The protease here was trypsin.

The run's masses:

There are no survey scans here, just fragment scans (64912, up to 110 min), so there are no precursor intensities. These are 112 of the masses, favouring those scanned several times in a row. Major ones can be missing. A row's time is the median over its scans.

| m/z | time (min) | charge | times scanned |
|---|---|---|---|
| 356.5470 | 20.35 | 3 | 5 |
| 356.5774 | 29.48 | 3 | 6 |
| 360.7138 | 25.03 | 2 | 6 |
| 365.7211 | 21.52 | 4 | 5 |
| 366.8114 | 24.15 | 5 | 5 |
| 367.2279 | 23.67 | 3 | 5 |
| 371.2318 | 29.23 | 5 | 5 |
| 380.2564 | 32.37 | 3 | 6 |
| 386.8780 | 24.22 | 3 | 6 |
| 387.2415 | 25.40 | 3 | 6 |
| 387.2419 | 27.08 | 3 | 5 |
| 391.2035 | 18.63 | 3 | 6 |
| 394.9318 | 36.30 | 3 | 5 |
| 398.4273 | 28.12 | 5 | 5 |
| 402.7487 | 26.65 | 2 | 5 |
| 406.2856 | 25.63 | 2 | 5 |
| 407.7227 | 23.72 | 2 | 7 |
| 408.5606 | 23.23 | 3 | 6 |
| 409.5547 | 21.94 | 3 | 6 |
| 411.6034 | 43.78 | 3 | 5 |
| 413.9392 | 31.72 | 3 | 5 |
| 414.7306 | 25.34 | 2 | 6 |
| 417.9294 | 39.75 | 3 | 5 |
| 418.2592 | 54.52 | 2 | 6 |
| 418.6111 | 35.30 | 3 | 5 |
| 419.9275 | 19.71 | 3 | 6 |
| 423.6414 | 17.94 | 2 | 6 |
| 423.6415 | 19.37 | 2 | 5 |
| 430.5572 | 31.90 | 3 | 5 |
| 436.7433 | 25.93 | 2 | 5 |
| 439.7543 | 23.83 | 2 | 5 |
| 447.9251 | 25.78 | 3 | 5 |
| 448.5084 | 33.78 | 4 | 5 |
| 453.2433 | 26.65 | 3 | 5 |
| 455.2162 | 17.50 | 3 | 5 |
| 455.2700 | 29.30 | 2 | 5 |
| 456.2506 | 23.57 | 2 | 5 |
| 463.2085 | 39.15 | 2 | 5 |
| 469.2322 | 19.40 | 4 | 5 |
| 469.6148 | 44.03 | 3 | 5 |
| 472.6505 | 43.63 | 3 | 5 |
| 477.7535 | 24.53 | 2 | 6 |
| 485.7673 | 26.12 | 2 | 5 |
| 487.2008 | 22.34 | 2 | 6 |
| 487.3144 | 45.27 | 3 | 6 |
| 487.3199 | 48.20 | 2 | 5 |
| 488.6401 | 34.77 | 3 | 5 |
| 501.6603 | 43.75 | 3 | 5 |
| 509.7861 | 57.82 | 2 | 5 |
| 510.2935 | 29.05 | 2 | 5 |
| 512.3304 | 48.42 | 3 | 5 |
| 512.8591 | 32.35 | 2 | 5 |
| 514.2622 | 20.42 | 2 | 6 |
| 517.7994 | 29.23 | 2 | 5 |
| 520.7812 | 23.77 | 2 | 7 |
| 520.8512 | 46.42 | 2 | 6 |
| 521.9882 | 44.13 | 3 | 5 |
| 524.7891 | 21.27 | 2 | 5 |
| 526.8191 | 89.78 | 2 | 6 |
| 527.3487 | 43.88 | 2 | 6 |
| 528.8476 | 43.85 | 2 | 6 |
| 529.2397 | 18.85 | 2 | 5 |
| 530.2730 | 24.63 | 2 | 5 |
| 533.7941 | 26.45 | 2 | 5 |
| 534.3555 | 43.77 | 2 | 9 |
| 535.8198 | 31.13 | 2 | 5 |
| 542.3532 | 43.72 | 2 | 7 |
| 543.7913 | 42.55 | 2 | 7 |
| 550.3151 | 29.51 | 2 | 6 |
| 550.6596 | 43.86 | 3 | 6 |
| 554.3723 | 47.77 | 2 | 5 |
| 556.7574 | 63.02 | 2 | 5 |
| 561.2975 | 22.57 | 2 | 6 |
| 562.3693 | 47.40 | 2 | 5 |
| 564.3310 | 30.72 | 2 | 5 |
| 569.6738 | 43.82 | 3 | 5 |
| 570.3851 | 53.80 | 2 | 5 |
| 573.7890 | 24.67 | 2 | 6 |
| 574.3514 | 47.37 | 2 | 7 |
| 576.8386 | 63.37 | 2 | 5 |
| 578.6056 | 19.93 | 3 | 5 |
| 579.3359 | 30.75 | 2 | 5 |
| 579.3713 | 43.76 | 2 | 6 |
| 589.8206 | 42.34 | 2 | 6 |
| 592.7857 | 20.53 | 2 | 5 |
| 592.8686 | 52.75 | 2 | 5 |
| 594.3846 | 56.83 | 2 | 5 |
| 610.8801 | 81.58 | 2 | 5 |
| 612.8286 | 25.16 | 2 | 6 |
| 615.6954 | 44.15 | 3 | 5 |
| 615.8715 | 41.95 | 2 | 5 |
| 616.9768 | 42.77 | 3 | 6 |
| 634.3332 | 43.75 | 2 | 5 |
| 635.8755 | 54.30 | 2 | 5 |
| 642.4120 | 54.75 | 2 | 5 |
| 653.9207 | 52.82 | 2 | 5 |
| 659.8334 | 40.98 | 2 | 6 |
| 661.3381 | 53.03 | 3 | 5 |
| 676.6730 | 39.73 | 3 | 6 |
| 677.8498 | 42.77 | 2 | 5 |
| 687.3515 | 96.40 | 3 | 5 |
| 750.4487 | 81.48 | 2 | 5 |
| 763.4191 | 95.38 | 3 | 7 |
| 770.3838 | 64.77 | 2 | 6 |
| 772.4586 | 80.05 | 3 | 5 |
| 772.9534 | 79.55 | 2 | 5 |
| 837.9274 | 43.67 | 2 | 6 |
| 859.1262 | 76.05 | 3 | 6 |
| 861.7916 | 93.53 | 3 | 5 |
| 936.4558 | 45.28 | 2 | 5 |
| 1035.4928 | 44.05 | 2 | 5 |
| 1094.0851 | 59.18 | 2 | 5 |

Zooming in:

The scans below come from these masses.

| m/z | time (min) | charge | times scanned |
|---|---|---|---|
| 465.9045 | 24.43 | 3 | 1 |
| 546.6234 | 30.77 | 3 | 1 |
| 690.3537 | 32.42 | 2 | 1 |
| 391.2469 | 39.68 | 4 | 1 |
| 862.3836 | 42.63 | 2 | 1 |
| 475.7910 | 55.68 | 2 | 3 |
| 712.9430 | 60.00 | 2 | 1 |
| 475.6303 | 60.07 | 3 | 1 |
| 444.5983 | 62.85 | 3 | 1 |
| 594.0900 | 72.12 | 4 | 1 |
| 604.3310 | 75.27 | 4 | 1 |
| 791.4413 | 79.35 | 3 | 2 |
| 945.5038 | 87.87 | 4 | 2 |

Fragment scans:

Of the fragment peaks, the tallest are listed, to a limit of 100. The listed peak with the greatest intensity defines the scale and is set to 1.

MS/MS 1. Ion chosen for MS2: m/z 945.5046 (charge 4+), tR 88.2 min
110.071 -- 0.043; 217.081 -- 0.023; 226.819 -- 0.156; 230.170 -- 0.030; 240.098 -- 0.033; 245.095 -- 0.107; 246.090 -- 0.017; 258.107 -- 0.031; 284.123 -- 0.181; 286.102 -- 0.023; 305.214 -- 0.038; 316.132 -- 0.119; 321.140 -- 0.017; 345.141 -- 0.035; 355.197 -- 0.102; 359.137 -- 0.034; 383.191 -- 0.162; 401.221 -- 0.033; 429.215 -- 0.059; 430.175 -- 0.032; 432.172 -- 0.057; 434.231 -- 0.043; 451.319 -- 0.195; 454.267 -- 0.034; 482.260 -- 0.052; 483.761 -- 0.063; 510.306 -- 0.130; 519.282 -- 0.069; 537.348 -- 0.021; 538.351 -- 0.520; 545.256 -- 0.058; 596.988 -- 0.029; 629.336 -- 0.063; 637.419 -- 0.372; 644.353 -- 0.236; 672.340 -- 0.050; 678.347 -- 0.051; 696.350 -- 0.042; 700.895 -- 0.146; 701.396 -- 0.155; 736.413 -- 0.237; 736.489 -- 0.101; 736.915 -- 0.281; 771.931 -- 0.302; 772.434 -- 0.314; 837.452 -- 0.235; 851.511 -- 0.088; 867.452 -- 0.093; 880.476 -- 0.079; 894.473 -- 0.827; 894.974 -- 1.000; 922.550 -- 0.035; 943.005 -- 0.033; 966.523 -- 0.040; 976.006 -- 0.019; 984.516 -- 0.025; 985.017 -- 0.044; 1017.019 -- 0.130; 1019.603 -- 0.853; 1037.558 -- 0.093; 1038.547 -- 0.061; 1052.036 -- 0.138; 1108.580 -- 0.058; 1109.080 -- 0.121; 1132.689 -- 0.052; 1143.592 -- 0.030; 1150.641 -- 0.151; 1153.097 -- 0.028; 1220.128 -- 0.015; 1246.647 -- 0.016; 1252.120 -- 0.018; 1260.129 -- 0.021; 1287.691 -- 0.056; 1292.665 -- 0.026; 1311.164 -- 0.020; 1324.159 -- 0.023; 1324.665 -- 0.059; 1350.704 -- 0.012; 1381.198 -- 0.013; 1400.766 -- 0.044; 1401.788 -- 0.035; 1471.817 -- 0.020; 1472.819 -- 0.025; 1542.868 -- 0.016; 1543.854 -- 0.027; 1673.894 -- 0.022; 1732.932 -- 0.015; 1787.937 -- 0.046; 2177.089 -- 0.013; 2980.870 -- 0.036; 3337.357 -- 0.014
Proposed peptide: [+304.2071]-TFAQDVALHIAAMNPM[+15.9949]AISSEQIPADVVSK[+304.2071]
ID confidence: almost certain, 99%
Labelled peaks: H immonium = 110.071, SE internal = 217.081, EQ-H2O internal = 240.098, PM[+15.9949] internal = 245.095, MN internal = 246.090, EQ internal = 258.107, PAD internal = 284.123, tag ion = 305.214, PM[+15.9949]A internal = 316.132, SEQ internal = 345.141, NPM[+15.9949] internal = 359.137, PADV internal = 383.191, PM[+15.9949]AI internal = 429.215, NPM[+15.9949]A internal = 430.175, SSEQ internal = 432.172, y1 = 451.319, PADVV internal = 482.260, y7²⁺ = 510.306, y2 = 538.351, y3 = 637.419, b9²⁺ = 644.353, b10²⁺ = 700.895, b10²⁺+i = 701.396, b11²⁺ = 736.413, y4 = 736.489, b11²⁺+i = 736.915, b12²⁺ = 771.931, b12²⁺+i = 772.434, b13²⁺ = 837.452, y5 = 851.511, b5 = 867.452, b14²⁺ = 894.473, b14²⁺+i = 894.974, y6 = 922.550, b15²⁺ = 943.005, b6 = 966.523, y7 = 1019.603, b7 = 1037.558, b17²⁺ = 1052.036, b18²⁺ = 1108.580, b18²⁺+i = 1109.080, y8 = 1132.689, b8 = 1150.641, y21²⁺ = 1246.647, b21²⁺ = 1260.129, b9 = 1287.691, b22²⁺ = 1324.159, b22²⁺+i = 1324.665, b11 = 1471.817, b11+i = 1472.819, b12 = 1542.868, b13 = 1673.894, b14 = 1787.937

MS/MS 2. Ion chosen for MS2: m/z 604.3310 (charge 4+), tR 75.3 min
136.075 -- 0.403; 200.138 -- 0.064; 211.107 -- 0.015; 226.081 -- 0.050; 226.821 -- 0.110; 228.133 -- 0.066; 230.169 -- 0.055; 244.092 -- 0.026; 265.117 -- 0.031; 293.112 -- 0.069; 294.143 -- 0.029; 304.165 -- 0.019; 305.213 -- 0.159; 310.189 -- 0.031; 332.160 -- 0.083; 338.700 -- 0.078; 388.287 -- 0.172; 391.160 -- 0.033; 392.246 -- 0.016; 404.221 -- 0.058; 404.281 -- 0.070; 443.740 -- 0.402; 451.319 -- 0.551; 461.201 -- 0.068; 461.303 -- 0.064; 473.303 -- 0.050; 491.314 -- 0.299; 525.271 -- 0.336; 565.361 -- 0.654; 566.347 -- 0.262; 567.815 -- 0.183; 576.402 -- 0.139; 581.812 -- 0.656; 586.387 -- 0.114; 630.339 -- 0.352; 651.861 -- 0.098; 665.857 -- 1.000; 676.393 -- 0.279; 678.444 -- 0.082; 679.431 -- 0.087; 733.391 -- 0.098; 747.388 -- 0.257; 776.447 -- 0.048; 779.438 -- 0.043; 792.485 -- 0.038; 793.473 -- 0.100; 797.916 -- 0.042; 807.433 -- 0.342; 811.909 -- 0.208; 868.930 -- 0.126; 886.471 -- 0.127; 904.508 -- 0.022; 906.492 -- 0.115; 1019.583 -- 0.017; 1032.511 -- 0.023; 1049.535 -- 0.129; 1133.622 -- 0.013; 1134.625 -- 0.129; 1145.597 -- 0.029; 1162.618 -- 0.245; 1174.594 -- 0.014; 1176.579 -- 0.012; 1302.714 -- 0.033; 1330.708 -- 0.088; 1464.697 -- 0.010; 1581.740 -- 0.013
Proposed peptide: [+304.2071]-RYFDYIPAYENLNK[+304.2071]
ID confidence: almost certain, 99%
Labelled peaks: Y immonium = 136.075, NL-CO internal = 200.138, EN-H2O internal = 226.081, NL internal = 228.133, EN internal = 244.092, YE-CO internal = 265.117, YE internal = 293.112, tag ion = 305.213, PAY internal = 332.160, b4²⁺ = 443.740, y1 = 451.319, PAYE internal = 461.201, b5²⁺ = 525.271, y2 = 565.361, b6²⁺ = 581.812, b7²⁺ = 630.339, b8²⁺ = 665.857, y3 = 678.444, b9²⁺ = 747.388, y4 = 792.485, b10²⁺ = 811.909, b11²⁺ = 868.930, b4 = 886.471, y5-NH3 = 904.508, b5-NH3 = 1032.511, b5 = 1049.535, a6 = 1134.625, b6-NH3 = 1145.597, b6 = 1162.618, a8 = 1302.714, b8 = 1330.708

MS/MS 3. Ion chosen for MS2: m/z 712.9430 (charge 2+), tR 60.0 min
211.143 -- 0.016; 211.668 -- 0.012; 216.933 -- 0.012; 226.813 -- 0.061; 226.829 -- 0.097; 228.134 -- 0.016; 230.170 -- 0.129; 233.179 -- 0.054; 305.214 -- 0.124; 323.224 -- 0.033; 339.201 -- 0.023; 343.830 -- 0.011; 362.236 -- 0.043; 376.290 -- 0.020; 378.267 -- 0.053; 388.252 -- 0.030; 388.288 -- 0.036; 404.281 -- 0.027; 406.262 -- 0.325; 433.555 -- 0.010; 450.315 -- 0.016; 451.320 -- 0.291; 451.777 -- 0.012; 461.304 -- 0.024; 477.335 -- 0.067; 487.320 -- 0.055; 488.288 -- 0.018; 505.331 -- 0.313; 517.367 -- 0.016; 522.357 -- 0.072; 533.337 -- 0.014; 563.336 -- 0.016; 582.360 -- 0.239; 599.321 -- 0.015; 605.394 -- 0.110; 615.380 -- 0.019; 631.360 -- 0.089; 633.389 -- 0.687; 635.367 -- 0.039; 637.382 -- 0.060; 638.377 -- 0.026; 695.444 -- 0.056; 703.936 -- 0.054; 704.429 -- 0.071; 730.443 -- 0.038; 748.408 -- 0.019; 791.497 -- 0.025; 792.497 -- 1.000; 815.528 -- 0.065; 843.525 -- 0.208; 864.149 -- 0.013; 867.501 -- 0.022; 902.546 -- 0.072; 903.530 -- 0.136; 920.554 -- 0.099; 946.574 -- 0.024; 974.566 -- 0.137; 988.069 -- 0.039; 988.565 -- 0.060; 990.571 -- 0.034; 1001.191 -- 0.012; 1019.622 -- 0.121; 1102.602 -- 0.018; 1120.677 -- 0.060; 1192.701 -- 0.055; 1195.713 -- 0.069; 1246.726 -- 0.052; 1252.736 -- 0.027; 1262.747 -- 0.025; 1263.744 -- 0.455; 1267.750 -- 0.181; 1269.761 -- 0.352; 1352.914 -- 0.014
Proposed peptide: [+304.2071]-TVQPLMK[+304.2071]
ID confidence: almost certain, 99%
Labelled peaks: PL internal = 211.143, VQ internal = 228.134, tag ion = 305.214, QPL internal = 339.201, a1 = 378.267, b1 = 406.262, y1 = 451.320, a2 = 477.335, b2-H2O = 487.320, b2 = 505.331, y2 = 582.360, a3 = 605.394, b3-H2O = 615.380, b3 = 633.389, y3 = 695.444, precursor-H2O²⁺ = 703.936, precursor-NH3²⁺ = 704.429, b4 = 730.443, y4 = 792.497, a5 = 815.528, b5 = 843.525, y5-NH3 = 903.530, y5 = 920.554, a6 = 946.574, b6 = 974.566, y6 = 1019.622

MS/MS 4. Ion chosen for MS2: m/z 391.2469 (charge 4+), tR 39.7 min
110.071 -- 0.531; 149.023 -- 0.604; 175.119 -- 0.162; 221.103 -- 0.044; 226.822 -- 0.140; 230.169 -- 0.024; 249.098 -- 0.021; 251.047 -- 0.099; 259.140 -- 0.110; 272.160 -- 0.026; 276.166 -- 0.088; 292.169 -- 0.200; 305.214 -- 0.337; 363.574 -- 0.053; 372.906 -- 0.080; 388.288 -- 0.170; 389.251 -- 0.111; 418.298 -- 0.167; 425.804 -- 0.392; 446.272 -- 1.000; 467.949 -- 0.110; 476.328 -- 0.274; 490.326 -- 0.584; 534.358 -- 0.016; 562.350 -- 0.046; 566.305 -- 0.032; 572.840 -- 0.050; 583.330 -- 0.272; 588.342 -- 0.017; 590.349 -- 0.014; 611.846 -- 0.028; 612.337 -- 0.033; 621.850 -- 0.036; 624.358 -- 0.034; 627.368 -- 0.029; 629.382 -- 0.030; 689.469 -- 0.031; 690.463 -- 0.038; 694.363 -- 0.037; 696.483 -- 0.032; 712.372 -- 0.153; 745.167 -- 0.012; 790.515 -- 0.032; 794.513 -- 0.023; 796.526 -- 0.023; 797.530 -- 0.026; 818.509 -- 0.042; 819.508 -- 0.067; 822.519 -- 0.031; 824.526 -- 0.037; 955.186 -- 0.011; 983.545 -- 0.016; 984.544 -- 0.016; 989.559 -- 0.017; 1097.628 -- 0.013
Proposed peptide: [+304.2071]-LK[+304.2071]EHGLTR
ID confidence: almost certain, 99%
Labelled peaks: H immonium = 110.071, y1 = 175.119, y2-NH3 = 259.140, GLT internal = 272.160, y2 = 276.166, y5²⁺ = 292.169, tag ion = 305.214, b4³⁺ = 372.906, y3 = 389.251, b1 = 418.298, b2²⁺ = 425.804, y4 = 446.272, b3²⁺ = 490.326, K[+304.2071]E-CO internal = 534.358, K[+304.2071]E internal = 562.350, y5-NH3 = 566.305, y7²⁺ = 572.840, y5 = 583.330, y6-H2O = 694.363, y6 = 712.372

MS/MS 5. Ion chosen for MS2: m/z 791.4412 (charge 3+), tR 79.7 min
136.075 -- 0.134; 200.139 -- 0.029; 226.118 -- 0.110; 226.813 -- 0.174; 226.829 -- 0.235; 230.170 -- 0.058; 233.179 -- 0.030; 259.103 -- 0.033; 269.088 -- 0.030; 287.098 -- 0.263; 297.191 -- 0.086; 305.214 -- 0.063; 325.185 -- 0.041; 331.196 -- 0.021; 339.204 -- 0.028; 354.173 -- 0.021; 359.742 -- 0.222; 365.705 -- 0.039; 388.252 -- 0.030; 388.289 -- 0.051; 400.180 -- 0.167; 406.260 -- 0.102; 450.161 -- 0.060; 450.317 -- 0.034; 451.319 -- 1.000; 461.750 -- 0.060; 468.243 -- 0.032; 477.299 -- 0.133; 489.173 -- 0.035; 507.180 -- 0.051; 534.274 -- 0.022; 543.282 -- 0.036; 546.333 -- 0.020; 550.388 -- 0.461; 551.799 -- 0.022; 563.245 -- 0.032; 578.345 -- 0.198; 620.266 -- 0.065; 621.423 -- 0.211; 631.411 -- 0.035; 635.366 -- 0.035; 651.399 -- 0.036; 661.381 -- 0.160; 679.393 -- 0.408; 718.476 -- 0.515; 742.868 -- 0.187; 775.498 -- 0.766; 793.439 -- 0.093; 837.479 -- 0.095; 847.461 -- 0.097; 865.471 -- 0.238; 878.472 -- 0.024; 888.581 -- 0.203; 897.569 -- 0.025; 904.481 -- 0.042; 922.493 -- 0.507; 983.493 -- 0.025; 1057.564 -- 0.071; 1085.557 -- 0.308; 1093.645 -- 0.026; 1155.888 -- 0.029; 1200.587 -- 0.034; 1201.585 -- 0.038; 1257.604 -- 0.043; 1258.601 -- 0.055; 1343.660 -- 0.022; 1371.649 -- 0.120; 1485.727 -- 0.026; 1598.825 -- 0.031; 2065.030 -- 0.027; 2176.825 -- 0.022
Proposed peptide: [+304.2071]-TATTWGYN[+0.9840]GNLLGPAVK[+304.2071]
ID confidence: almost certain, 99%
Labelled peaks: Y immonium = 136.075, GPA internal = 226.118, N[+0.9840]GN internal = 287.098, tag ion = 305.214, GPAV internal = 325.185, LGPA internal = 339.204, y4²⁺ = 359.742, y5²⁺ = 388.252, N[+0.9840]GNL internal = 400.180, b1 = 406.260, YN[+0.9840]GN internal = 450.161, y1 = 451.319, b2 = 477.299, y2 = 550.388, b3 = 578.345, y3 = 621.423, a4 = 651.399, b4-H2O = 661.381, b4 = 679.393, y4 = 718.476, y5 = 775.498, a5 = 837.479, y13²⁺ = 847.461, b5 = 865.471, y6 = 888.581, b6-H2O = 904.481, b6 = 922.493, a7 = 1057.564, b7 = 1085.557, b8 = 1200.587, b8+i = 1201.585, b9 = 1257.604, b9+i = 1258.601, a10 = 1343.660, b10 = 1371.649

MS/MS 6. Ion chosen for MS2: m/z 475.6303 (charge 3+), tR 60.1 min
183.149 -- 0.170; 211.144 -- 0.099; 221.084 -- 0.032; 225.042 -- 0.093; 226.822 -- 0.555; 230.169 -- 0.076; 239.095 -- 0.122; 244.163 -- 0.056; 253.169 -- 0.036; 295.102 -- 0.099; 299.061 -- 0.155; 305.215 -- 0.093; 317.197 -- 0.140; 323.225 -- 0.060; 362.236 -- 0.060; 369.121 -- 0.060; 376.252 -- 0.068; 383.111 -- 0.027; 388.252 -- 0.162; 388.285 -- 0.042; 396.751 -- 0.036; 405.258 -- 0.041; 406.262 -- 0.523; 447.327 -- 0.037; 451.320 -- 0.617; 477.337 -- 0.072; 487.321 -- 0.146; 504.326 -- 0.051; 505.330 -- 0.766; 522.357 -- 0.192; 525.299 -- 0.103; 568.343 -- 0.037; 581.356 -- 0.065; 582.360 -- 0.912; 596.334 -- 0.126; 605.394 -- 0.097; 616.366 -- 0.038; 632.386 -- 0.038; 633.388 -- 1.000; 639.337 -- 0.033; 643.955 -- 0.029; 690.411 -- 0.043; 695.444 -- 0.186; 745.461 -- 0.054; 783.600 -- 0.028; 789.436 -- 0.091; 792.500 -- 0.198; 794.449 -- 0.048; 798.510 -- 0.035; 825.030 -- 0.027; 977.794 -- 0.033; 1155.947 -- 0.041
The same neutral mass as scan 3, in a different charge state and at about the same time. Recurring here: scan 3's b1, b2, b3, y1, y2, y3 and y4.
Proposed peptide: [+304.2071]-TVQPLMK[+304.2071]
ID confidence: almost certain, 99%
Labelled peaks: PL-CO internal = 183.149, PL internal = 211.144, tag ion = 305.215, y4²⁺ = 396.751, b1 = 406.262, y1 = 451.320, a2 = 477.337, b2-H2O = 487.321, b2 = 505.330, y2 = 582.360, a3 = 605.394, b3-NH3 = 616.366, b3 = 633.388, y3 = 695.444, y4 = 792.500

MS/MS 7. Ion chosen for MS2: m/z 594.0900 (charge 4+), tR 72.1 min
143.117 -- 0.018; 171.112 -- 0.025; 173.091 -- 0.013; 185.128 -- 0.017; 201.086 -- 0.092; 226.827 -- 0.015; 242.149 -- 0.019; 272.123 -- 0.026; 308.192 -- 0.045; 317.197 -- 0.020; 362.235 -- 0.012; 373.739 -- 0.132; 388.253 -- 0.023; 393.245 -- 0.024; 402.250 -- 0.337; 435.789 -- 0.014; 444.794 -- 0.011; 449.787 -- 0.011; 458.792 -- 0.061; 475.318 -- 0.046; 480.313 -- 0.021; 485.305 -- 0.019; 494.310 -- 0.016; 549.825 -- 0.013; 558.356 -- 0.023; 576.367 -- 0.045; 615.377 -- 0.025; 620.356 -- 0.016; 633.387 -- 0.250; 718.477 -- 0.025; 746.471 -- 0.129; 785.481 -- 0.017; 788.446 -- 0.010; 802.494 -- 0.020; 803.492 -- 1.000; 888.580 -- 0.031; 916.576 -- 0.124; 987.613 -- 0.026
Proposed peptide: [+304.2071]-TATTWGYNGNLLGPAVK[+304.2071] at M+2
ID confidence: about even, 60%
Other possibilities: [+304.2071]-NLTLMVGFNRRFAPLYR at M+1 [less likely, 15%]
Labelled peaks, taking the likeliest candidate: y5²⁺ = 388.253, y6²⁺ = 444.794, y8²⁺ = 558.356, y4 = 718.477, y6 = 888.580

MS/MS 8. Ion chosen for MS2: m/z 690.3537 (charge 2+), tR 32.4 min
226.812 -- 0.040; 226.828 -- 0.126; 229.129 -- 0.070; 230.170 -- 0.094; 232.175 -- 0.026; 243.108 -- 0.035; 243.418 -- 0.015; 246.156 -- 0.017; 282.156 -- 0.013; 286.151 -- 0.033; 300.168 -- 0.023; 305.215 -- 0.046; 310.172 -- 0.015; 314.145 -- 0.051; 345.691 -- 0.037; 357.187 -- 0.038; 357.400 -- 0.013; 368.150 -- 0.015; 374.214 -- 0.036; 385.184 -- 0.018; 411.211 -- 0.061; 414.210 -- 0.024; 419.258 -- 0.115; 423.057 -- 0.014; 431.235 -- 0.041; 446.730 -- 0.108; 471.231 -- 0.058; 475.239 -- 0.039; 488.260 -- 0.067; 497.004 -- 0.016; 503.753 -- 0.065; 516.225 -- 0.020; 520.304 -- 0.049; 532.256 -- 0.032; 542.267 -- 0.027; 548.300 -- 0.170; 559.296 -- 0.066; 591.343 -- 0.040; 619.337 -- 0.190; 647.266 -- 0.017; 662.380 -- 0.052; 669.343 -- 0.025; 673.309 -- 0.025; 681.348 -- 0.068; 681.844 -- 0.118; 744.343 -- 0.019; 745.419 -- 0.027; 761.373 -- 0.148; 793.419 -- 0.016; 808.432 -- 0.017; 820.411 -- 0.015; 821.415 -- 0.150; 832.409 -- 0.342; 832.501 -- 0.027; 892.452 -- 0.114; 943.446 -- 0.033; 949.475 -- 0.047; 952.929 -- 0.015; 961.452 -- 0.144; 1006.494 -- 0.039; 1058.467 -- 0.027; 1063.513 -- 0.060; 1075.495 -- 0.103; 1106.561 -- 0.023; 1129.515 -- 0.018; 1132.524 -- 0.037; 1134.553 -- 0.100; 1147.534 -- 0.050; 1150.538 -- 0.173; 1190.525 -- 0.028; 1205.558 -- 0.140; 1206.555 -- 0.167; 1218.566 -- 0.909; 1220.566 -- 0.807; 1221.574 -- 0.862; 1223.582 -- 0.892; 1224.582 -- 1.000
Proposed peptide: [+304.2071]-NEAAMAGGGAAR
ID confidence: almost certain, 99%
Labelled peaks: y2-NH3 = 229.129, AGGG internal = 243.108, y2 = 246.156, y3-NH3 = 300.168, tag ion = 305.215, y4-NH3 = 357.187, y4 = 374.214, y5-NH3 = 414.210, b1 = 419.258, y5 = 431.235, y6-NH3 = 471.231, y6 = 488.260, a2 = 520.304, y7-NH3 = 542.267, b2 = 548.300, y7 = 559.296, a3 = 591.343, b3 = 619.337, y8-NH3 = 673.309, precursor-H2O²⁺ = 681.348, precursor-NH3²⁺ = 681.844, y9-NH3 = 744.343, y9 = 761.373, a5 = 793.419, b5 = 821.415, y10 = 832.409, b6 = 892.452, y11-H2O = 943.446, b7 = 949.475, y11 = 961.452, b8 = 1006.494, b9 = 1063.513, a10 = 1106.561, b10 = 1134.553

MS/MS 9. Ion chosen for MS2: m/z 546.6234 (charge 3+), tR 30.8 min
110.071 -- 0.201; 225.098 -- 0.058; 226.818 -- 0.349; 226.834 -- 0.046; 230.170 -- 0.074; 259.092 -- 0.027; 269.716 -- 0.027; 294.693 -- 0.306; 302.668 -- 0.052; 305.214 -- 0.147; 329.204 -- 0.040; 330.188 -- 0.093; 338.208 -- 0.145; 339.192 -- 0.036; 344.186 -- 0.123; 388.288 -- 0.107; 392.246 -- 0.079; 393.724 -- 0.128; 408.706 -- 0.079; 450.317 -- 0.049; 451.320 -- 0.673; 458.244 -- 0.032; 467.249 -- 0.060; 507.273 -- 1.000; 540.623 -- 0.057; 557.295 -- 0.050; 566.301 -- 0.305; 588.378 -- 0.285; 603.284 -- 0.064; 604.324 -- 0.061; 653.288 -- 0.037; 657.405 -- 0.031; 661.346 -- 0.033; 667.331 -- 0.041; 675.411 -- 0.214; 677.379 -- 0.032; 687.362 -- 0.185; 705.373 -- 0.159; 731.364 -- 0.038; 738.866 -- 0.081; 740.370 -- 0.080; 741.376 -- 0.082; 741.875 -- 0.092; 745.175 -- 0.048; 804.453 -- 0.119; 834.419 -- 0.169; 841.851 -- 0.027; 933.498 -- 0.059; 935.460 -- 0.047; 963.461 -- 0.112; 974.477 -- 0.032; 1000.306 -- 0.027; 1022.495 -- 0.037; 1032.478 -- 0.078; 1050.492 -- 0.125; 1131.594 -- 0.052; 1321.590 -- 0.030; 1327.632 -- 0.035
Proposed peptide: [+304.2071]-SDPTEESHK[+304.2071]
ID confidence: almost certain, 99%
Labelled peaks: H immonium = 110.071, SH internal = 225.098, EE internal = 259.092, y2²⁺ = 294.693, tag ion = 305.214, y3-H2O²⁺ = 329.204, y3²⁺ = 338.208, b1 = 392.246, y4-H2O²⁺ = 393.724, y1 = 451.320, y5-H2O²⁺ = 458.244, y5²⁺ = 467.249, b2 = 507.273, precursor-H2O³⁺ = 540.623, y7-H2O²⁺ = 557.295, y7²⁺ = 566.301, y2 = 588.378, b3 = 604.324, y3-H2O = 657.405, y3 = 675.411, a4 = 677.379, b4-H2O = 687.362, b4 = 705.373, y4 = 804.453, b5 = 834.419, y5 = 933.498, a6 = 935.460, b6 = 963.461, a7 = 1022.495, b7-H2O = 1032.478, b7 = 1050.492, y7 = 1131.594

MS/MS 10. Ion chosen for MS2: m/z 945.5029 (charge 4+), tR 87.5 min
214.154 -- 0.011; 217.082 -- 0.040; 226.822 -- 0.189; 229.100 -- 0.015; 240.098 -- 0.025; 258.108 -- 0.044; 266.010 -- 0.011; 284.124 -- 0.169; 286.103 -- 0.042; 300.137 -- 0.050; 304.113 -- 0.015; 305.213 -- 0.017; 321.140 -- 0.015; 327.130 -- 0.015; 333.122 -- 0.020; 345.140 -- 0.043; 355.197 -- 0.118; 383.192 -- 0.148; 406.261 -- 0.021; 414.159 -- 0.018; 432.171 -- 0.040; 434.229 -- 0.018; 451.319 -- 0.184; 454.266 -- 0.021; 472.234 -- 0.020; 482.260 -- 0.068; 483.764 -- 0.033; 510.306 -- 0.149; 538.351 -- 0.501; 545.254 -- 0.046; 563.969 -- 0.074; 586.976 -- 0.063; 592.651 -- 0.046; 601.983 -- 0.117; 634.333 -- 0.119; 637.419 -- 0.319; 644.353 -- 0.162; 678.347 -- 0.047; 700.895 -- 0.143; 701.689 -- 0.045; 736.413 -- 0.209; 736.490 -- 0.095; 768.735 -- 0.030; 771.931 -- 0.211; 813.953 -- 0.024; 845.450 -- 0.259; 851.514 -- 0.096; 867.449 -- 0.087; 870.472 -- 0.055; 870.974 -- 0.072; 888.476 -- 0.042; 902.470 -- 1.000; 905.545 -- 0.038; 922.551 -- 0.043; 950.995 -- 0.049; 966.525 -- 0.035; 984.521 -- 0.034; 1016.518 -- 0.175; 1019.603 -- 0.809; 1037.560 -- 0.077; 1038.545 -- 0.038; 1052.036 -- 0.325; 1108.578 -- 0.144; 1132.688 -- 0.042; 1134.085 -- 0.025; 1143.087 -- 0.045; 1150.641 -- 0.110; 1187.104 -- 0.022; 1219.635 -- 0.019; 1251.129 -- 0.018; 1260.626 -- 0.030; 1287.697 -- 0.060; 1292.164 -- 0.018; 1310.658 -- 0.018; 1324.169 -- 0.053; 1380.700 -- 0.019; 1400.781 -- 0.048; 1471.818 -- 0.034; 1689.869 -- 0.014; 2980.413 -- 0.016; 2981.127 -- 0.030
The same precursor as scan 1. A modification may sit on another residue here, which would move the fragments between the two sites. The peaks in common include scan 1's y2, y3, y4, y5, y6, y7, y7²⁺ and y8.
Proposed peptide: [+304.2071]-TFAQDVALHIAAM[+15.9949]NPMAISSEQIPADVVSK[+304.2071]
ID confidence: almost certain, 99%
Labelled peaks: SE internal = 217.082, PM internal = 229.100, EQ-H2O internal = 240.098, EQ internal = 258.108, PAD internal = 284.124, SSE-H2O internal = 286.103, PMA internal = 300.137, SSE internal = 304.113, tag ion = 305.213, SEQ-H2O internal = 327.130, AM[+15.9949]N internal = 333.122, SEQ internal = 345.140, PADV internal = 383.192, b1 = 406.261, SSEQ internal = 432.171, y1 = 451.319, PADVV internal = 482.260, y7²⁺ = 510.306, y2 = 538.351, y3 = 637.419, b9²⁺ = 644.353, b10²⁺ = 700.895, b11²⁺ = 736.413, y4 = 736.490, b12²⁺ = 771.931, b13²⁺ = 845.450, y5 = 851.514, b5 = 867.449, b14²⁺ = 902.470, y6 = 922.551, b15²⁺ = 950.995, b6 = 966.525, b16²⁺ = 1016.518, y7 = 1019.603, b7 = 1037.560, b17²⁺ = 1052.036, b18²⁺ = 1108.578, y8 = 1132.688, b19-H2O²⁺ = 1143.087, b8 = 1150.641, b20-NH3²⁺ = 1187.104, b21-H2O²⁺ = 1251.129, b9 = 1287.697, b22²⁺ = 1324.169, b23²⁺ = 1380.700, b10 = 1400.781, b11 = 1471.818

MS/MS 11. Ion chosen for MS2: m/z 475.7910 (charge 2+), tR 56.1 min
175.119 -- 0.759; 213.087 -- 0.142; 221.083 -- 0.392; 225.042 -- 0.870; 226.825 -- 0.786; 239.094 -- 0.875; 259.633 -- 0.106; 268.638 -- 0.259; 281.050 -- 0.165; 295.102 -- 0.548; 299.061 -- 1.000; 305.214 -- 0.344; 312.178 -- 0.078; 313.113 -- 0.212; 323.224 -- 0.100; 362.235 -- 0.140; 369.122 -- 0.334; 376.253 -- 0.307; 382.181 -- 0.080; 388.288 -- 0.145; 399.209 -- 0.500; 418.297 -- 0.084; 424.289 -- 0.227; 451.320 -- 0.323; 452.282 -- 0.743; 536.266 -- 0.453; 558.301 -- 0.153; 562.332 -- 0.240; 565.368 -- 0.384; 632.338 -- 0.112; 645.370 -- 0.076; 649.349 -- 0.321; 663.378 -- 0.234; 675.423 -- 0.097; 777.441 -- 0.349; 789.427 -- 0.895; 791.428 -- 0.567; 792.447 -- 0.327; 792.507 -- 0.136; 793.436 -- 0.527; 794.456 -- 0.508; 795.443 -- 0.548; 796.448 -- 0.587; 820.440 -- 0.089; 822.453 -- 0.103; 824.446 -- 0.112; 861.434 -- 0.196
Proposed peptide: no confident match

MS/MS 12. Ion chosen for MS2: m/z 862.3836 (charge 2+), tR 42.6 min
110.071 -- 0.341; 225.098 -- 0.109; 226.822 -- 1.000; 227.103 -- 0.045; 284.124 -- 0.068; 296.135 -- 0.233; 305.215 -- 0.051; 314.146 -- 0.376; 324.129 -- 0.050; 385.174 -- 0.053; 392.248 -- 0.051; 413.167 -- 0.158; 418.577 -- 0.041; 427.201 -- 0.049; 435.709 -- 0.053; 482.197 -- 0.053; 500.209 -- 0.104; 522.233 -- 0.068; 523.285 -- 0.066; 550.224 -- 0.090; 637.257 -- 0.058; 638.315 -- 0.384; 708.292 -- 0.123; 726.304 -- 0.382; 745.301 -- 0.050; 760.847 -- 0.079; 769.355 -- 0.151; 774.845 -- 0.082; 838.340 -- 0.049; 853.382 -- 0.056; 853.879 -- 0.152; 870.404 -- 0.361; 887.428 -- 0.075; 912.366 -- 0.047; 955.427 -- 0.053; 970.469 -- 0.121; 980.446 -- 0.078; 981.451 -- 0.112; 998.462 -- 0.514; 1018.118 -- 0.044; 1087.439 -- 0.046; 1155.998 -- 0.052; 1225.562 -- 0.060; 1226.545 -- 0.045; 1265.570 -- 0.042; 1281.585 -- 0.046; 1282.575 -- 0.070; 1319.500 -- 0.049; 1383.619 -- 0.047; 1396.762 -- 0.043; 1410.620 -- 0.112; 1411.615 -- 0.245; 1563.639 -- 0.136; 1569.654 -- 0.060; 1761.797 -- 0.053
Proposed peptide: [+304.2071]-SMDMTQPEGEHSA
ID confidence: almost certain, 99%
Labelled peaks: H immonium = 110.071, HS internal = 225.098, PE internal = 227.103, PEG internal = 284.124, y3-H2O = 296.135, tag ion = 305.215, y3 = 314.146, GEH internal = 324.129, b1 = 392.248, PEGE internal = 413.167, y5-H2O = 482.197, y5 = 500.209, b2 = 523.285, PEGEH internal = 550.224, PEGEHS internal = 637.257, b3 = 638.315, y7-H2O = 708.292, y7 = 726.304, b4 = 769.355, precursor-H2O²⁺ = 853.382, precursor-NH3²⁺ = 853.879, b5 = 870.404, a6 = 970.469, b6-H2O = 980.446, b6 = 998.462, b9 = 1281.585, b10 = 1410.620

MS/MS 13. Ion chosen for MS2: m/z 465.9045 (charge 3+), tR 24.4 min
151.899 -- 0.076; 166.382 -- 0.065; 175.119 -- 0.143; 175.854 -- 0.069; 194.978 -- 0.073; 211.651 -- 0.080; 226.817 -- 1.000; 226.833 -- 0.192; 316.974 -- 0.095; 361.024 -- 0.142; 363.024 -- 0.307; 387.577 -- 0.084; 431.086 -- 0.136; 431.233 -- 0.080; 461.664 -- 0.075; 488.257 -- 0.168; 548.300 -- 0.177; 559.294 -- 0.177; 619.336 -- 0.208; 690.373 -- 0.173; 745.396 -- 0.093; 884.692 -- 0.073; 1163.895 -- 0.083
Relative to scan 8, the neutral mass is about 16.00 Da heavier. The peaks in common include that scan's b2, b3, y5, y6 and y7.
Proposed peptide: [+304.2071]-NEAAM[+15.9949]AGGGAAR
ID confidence: almost certain, 99%
Labelled peaks: y1 = 175.119, y5 = 431.233, y6 = 488.257, b2 = 548.300, y7 = 559.294, b3 = 619.336, b4 = 690.373

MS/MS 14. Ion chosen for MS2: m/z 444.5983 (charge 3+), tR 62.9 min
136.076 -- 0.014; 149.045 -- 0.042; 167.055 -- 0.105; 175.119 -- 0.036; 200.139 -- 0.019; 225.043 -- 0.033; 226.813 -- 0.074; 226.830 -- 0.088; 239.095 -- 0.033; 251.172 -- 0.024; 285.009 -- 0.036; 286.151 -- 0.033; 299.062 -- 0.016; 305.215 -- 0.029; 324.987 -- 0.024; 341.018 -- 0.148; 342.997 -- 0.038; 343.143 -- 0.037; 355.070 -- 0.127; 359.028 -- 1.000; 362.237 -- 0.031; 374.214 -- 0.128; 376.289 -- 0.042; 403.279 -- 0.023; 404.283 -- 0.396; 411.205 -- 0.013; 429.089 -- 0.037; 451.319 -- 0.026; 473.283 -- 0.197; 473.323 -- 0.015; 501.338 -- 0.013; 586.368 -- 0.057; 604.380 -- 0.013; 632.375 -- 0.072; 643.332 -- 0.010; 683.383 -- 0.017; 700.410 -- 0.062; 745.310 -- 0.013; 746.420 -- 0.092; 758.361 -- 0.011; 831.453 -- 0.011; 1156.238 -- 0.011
Proposed peptide: [+304.2071]-VPMNIVAQR
ID confidence: almost certain, 99%
Labelled peaks: y1 = 175.119, y2-NH3 = 286.151, tag ion = 305.215, PMN internal = 343.143, y3 = 374.214, a1 = 376.289, b1 = 404.283, y4 = 473.283, b2 = 501.338, y5 = 586.368, a3 = 604.380, b3 = 632.375, y6-NH3 = 683.383, y6 = 700.410, b4 = 746.420, y7 = 831.453

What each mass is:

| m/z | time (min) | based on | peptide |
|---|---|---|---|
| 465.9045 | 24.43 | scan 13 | [+304.2071]-NEAAM[+15.9949]AGGGAAR |
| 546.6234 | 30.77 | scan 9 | [+304.2071]-SDPTEESHK[+304.2071] |
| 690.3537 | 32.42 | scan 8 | [+304.2071]-NEAAMAGGGAAR |
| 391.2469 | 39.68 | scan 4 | [+304.2071]-LK[+304.2071]EHGLTR |
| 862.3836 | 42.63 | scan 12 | [+304.2071]-SMDMTQPEGEHSA |
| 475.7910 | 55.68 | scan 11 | unlabelled |
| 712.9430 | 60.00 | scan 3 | [+304.2071]-TVQPLMK[+304.2071] |
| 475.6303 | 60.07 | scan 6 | [+304.2071]-TVQPLMK[+304.2071] |
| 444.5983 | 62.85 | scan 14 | [+304.2071]-VPMNIVAQR |
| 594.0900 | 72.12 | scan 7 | [+304.2071]-TATTWGYNGNLLGPAVK[+304.2071] at M+2 (uncertain) |
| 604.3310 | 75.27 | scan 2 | [+304.2071]-RYFDYIPAYENLNK[+304.2071] |
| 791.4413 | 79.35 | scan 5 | [+304.2071]-TATTWGYN[+0.9840]GNLLGPAVK[+304.2071] |
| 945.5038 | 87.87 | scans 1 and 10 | [+304.2071]-TFAQDVALHIAAM[+15.9949]NPMAISSEQIPADVVSK[+304.2071] |